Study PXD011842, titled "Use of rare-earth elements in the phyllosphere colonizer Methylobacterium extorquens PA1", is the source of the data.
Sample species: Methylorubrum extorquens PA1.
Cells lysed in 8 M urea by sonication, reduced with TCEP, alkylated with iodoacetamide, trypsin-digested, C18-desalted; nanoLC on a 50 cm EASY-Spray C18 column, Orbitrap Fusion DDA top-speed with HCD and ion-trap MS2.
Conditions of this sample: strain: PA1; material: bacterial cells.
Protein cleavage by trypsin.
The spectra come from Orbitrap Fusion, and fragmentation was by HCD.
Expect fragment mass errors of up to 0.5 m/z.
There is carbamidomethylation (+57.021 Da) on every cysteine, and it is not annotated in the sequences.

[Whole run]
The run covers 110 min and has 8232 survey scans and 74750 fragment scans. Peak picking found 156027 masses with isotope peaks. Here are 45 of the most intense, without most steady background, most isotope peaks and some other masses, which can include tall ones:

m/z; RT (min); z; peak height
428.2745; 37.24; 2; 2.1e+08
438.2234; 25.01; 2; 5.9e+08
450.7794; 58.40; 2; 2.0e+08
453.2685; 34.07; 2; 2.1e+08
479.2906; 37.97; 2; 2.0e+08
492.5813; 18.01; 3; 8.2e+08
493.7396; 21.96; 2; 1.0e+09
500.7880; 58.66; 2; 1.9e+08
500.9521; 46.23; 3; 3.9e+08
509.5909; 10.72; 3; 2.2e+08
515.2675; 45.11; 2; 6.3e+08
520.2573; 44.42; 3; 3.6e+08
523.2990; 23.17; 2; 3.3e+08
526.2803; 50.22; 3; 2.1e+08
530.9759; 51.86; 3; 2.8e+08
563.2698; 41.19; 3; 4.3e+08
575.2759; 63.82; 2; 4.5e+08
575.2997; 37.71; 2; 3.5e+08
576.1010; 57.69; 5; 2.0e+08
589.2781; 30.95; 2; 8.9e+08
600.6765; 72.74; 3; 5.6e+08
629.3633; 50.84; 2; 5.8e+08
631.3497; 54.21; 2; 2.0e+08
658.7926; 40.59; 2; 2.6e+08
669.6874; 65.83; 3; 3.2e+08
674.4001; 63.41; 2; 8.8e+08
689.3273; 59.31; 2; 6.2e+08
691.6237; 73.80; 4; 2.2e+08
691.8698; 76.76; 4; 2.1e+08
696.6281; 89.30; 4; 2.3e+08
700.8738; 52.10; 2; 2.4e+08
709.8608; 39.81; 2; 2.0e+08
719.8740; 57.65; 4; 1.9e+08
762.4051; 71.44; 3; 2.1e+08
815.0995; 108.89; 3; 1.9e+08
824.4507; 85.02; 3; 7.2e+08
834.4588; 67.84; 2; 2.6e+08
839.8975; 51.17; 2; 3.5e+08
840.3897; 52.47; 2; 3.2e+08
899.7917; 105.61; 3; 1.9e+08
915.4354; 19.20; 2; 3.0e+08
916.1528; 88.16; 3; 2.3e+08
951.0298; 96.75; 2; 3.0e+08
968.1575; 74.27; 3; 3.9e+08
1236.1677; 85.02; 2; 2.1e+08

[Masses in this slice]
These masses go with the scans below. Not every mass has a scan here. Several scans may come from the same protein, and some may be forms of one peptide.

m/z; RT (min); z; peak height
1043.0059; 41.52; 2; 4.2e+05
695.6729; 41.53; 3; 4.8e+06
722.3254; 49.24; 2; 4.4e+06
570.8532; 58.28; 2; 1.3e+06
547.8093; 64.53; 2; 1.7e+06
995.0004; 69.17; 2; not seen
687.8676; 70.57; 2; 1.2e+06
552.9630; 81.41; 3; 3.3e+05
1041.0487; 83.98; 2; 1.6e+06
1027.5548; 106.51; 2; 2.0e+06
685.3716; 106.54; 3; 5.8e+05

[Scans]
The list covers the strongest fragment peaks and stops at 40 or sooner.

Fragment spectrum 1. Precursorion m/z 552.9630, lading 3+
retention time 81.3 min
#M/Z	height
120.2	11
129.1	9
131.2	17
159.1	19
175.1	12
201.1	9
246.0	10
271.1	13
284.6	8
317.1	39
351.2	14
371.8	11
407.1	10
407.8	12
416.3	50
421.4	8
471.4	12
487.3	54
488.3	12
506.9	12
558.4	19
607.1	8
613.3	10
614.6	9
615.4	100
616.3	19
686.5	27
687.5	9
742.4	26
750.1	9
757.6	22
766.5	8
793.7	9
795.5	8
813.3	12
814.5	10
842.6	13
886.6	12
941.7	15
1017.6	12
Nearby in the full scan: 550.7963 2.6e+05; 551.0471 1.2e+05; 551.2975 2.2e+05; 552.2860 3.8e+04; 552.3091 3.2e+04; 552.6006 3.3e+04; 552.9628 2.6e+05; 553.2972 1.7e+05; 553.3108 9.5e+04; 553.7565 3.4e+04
Peptide matches:
- GTPGLTLMEAAGAAVAAR (99%)
Source protein: Bifunctional NAD(P)H-hydrate repair enzyme (nnrD, B7KNQ1, Methylorubrum extorquens)
Labelled peaks:
| m/z | ion |
|---|---|
| 175.1 | y(1) |
| 317.1 | y(3) |
| 416.3 | y(4) |
| 487.3 | y(5) |
| 558.4 | y(6) |
| 615.4 | y(7) |
| 686.5 | y(8) |
| 757.6 | y(9) |
| 886.6 | y(10) |
| 1017.6 | y(11) |
| 750.1 | y(16)^2 |
| 159.1 | b(2) |
| 131.2 | a(2) |
| 488.3 | y(5) isotope |
| 687.5 | y(8) isotope |

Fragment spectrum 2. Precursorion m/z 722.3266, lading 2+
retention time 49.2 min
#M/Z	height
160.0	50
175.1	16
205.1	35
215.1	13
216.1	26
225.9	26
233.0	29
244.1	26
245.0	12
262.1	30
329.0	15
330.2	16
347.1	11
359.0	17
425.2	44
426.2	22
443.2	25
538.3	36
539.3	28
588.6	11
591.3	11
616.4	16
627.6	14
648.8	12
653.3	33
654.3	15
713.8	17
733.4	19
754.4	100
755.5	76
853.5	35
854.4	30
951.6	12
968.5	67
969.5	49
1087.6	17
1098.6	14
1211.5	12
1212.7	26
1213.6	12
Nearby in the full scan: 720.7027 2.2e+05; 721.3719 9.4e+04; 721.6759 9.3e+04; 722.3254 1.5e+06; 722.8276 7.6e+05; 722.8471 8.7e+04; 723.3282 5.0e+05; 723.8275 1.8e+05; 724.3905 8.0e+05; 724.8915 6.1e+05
Peptide matches:
- MTNEDVTDLYSR (99%)
Source protein: L,D-transpeptidase (KEC54_14920, A0A2N9AQX6, Methylorubrum extorquens)
Labelled peaks:
| m/z | ion |
|---|---|
| 175.1 | y(1) |
| 262.1 | y(2) |
| 425.2 | y(3) |
| 538.3 | y(4) |
| 653.3 | y(5) |
| 754.4 | y(6) |
| 853.5 | y(7) |
| 968.5 | y(8) |
| 1211.5 | y(10) |
| 233.0 | b(2) |
| 347.1 | b(3) |
| 591.3 | b(5) |
| 244.1 | y(2)-H2O |
| 215.1 | b(2)-H2O |
| 216.1 | b(2)-NH3 |
| 329.0 | b(3)-H2O |
| 330.2 | b(3)-NH3 |
| 205.1 | a(2) |
| 654.3 | y(5) isotope |
| 969.5 | y(8) isotope |

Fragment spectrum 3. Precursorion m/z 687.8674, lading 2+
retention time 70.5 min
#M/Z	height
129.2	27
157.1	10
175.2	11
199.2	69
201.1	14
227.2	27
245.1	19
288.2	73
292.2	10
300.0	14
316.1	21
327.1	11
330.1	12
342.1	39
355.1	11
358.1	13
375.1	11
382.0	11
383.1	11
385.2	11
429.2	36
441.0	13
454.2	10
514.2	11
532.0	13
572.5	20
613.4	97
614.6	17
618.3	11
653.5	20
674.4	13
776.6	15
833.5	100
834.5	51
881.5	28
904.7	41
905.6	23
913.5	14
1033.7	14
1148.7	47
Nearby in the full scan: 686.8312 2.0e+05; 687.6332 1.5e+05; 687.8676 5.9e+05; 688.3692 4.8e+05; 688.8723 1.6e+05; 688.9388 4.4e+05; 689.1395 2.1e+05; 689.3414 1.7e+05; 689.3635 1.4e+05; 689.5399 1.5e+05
Peptide matches:
- LLDEAGYPIDLR (99%)
Source protein: Bifunctional NAD(P)H-hydrate repair enzyme (nnrD, B7KNQ1, Methylorubrum extorquens)
Labelled peaks:
| m/z | ion |
|---|---|
| 175.2 | y(1) |
| 288.2 | y(2) |
| 613.4 | y(5) |
| 776.6 | y(6) |
| 833.5 | y(7) |
| 904.7 | y(8) |
| 1033.7 | y(9) |
| 1148.7 | y(10) |
| 227.2 | b(2) |
| 342.1 | b(3) |
| 157.1 | y(1)-H2O |
| 385.2 | y(3)-H2O |
| 199.2 | a(2) |
| 514.2 | a(5) |
| 834.5 | y(7) isotope |
| 905.6 | y(8) isotope |

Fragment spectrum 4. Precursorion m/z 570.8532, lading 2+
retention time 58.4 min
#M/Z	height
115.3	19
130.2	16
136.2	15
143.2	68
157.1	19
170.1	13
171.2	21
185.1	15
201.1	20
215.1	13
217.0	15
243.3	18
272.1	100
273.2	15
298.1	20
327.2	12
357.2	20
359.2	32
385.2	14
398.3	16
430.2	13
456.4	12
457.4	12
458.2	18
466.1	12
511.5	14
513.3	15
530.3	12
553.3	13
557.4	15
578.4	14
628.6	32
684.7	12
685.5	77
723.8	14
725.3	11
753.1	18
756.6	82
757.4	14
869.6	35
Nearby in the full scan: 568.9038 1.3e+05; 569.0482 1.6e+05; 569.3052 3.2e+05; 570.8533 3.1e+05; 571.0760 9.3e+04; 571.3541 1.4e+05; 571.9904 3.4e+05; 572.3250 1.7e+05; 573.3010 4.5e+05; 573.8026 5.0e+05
Peptide matches:
- AAEIAGAVVVLK (99%)
Source protein: Bifunctional NAD(P)H-hydrate repair enzyme (nnrD, B7KNQ1, Methylorubrum extorquens)
Labelled peaks:
| m/z | ion |
|---|---|
| 359.2 | y(3) |
| 458.2 | y(4) |
| 557.4 | y(5) |
| 628.6 | y(6) |
| 685.5 | y(7) |
| 756.6 | y(8) |
| 869.6 | y(9) |
| 143.2 | b(2) |
| 272.1 | b(3) |
| 385.2 | b(4) |
| 456.4 | b(5) |
| 513.3 | b(6) |
| 130.2 | y(1)-NH3 |
| 243.3 | y(2)-NH3 |
| 115.3 | a(2) |
| 357.2 | a(4) |
| 757.4 | y(8) isotope |

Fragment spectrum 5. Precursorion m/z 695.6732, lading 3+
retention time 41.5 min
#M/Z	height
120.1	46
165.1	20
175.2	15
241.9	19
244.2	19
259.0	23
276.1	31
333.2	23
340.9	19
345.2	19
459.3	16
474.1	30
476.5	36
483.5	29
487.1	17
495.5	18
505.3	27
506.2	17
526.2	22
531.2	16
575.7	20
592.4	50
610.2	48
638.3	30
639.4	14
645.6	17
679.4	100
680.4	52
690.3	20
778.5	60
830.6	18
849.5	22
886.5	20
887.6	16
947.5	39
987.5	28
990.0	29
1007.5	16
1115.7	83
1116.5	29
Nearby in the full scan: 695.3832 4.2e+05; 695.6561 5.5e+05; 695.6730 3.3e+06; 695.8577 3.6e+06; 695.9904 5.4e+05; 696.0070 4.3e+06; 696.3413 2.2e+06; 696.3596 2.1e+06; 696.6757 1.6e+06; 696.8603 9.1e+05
Peptide matches:
- IHGSNEPETIGTAVSSGCIR (90%)
Source protein: L,D-transpeptidase (KEC54_14920, A0A2N9AQX6, Methylorubrum extorquens)
Labelled peaks:
| m/z | ion |
|---|---|
| 175.2 | y(1) |
| 505.3 | y(4) |
| 592.4 | y(5) |
| 679.4 | y(6) |
| 778.5 | y(7) |
| 849.5 | y(8) |
| 1007.5 | y(10) |
| 638.3 | b(6) |
| 483.5 | b(9)^2 |
| 495.5 | y(10)-H2O^2 |
| 639.4 | b(6) isotope |
| 680.4 | y(6) isotope |

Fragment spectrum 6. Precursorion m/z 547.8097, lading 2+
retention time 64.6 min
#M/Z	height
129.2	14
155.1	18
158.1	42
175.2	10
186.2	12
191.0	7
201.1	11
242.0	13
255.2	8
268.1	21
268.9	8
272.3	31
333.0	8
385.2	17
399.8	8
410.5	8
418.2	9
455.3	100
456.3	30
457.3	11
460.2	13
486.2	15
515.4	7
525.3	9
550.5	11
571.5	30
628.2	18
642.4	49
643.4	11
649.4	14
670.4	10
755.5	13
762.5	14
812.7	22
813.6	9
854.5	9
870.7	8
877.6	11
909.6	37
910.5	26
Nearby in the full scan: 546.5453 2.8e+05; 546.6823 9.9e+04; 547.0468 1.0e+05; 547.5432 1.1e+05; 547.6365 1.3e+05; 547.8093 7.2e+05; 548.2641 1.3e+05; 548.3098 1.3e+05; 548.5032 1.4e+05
Peptide matches:
- NAPGLWALPR (99%)
Source protein: Bifunctional NAD(P)H-hydrate repair enzyme (nnrD, B7KNQ1, Methylorubrum extorquens)
Labelled peaks:
| m/z | ion |
|---|---|
| 175.2 | y(1) |
| 272.3 | y(2) |
| 385.2 | y(3) |
| 456.3 | y(4) |
| 642.4 | y(5) |
| 755.5 | y(6) |
| 812.7 | y(7) |
| 909.6 | y(8) |
| 455.3 | y(8)^2 |
| 186.2 | b(2) |
| 158.1 | a(2) |
| 457.3 | y(4) isotope |
| 643.4 | y(5) isotope |
| 813.6 | y(7) isotope |
| 910.5 | y(8) isotope |

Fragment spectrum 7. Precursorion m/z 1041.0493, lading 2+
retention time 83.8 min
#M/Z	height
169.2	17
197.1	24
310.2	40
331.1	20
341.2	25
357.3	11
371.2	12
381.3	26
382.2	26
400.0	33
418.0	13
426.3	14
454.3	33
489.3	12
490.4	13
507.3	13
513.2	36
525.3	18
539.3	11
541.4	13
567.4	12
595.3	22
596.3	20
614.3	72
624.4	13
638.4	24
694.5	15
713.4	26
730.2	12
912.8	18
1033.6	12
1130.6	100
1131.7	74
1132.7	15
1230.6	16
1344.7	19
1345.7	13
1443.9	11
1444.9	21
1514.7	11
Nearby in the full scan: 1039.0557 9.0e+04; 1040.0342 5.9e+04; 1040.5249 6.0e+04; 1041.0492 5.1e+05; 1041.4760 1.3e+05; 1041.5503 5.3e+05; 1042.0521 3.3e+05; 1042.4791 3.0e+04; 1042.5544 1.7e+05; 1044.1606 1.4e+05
Peptide matches:
- SGIPVLAVDVPSGIDGDSGAVR (90%)
Source protein: Bifunctional NAD(P)H-hydrate repair enzyme (nnrD, B7KNQ1, Methylorubrum extorquens)
Labelled peaks:
| m/z | ion |
|---|---|
| 489.3 | y(5) |
| 1033.6 | y(11) |
| 1130.6 | y(12) |
| 1344.7 | y(14) |
| 1443.9 | y(15) |
| 1514.7 | y(16) |
| 912.8 | y(19)^2 |
| 454.3 | b(5) |
| 567.4 | b(6) |
| 638.4 | b(7) |
| 713.4 | y(15)-H2O^2 |
| 426.3 | a(5) |
| 539.3 | a(6) |
| 1131.7 | y(12) isotope |
| 1345.7 | y(14) isotope |

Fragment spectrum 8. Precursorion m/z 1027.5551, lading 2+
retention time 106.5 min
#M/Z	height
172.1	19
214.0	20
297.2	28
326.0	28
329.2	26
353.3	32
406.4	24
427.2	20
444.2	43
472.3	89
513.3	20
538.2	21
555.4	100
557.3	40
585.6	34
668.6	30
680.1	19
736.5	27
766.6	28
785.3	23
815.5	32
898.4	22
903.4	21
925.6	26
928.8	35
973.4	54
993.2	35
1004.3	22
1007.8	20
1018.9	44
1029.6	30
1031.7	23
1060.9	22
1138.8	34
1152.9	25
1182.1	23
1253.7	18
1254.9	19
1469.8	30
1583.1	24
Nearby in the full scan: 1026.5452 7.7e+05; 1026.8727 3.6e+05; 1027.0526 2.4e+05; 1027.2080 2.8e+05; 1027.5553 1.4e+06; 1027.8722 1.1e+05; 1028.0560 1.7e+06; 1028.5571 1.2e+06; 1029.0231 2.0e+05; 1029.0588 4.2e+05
Peptide matches:
- FGPGLISEDLPEMIPAVLR (99%)
Source protein: a variant or close relative of Bifunctional NAD(P)H-hydrate repair enzyme (nnrD, B7KNQ1, Methylorubrum extorquens)
Labelled peaks:
| m/z | ion |
|---|---|
| 555.4 | y(5) |
| 668.6 | y(6) |
| 928.8 | y(8) |
| 513.3 | y(9)^2 |
| 1138.8 | y(10) |
| 1253.7 | y(11) |
| 1469.8 | y(13) |
| 1583.1 | y(14) |
| 925.6 | y(17)^2 |
| 472.3 | b(5) |
| 585.6 | b(6) |
| 1029.6 | b(10) |
| 1007.8 | y(9)-H2O |
| 898.4 | b(9)-H2O |
| 557.3 | a(6) |
| 1018.9 | precursor-H2O^2 |

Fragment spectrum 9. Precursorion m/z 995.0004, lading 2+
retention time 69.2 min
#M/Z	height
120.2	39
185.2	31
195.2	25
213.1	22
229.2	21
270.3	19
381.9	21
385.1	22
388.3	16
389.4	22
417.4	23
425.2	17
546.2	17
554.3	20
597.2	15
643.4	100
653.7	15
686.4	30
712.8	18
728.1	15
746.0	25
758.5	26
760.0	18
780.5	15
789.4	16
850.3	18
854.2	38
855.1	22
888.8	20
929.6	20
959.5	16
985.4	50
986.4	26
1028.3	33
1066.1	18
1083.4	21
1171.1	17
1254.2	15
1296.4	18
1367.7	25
Peptide matches:
- VIGFVETEEGGIDPASAAAR (90%)
Source protein: ADP-dependent (S)-NAD(P)H-hydrate dehydratase (nnrD, A0AAX3WQQ3, Methylorubrum extorquens)
Labelled peaks:
| m/z | ion |
|---|---|
| 388.3 | y(4) |
| 546.2 | y(6) |
| 643.4 | y(7) |
| 758.5 | y(8) |
| 985.4 | y(11) |
| 213.1 | b(2) |
| 270.3 | b(3) |
| 417.4 | b(4) |
| 229.2 | y(2)-NH3 |
| 195.2 | b(2)-H2O |
| 185.2 | a(2) |
| 389.4 | a(4) |
| 120.2 | imm F |

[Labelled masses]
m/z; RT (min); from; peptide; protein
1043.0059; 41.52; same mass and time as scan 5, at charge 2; IHGSNEPETIGTAVSSGCIR; L,D-transpeptidase (A0A2N9AQX6)
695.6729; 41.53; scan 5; IHGSNEPETIGTAVSSGCIR; L,D-transpeptidase (A0A2N9AQX6)
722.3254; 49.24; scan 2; MTNEDVTDLYSR; L,D-transpeptidase (A0A2N9AQX6)
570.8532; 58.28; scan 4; AAEIAGAVVVLK; nnrD
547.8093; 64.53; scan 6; NAPGLWALPR; nnrD
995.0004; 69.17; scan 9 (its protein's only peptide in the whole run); VIGFVETEEGGIDPASAAAR; nnrD (rests on one peptide)
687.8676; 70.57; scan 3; LLDEAGYPIDLR; nnrD
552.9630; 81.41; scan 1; GTPGLTLMEAAGAAVAAR; nnrD
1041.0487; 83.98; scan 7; SGIPVLAVDVPSGIDGDSGAVR; nnrD
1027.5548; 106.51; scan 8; FGPGLISEDLPEMIPAVLR; a variant or close relative of nnrD
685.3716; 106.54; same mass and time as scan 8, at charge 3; FGPGLISEDLPEMIPAVLR; a variant or close relative of nnrD

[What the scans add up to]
- Scans 1, 3, 4, 6, 7 and 8: 6 peptides of Bifunctional NAD(P)H-hydrate repair enzyme (nnrD, B7KNQ1, Methylorubrum extorquens) or of its close relatives.
- Scans 2 and 5: 2 peptides of L,D-transpeptidase (KEC54_14920, A0A2N9AQX6, Methylorubrum extorquens). These scans cover residues 180-211 of its 222 residues.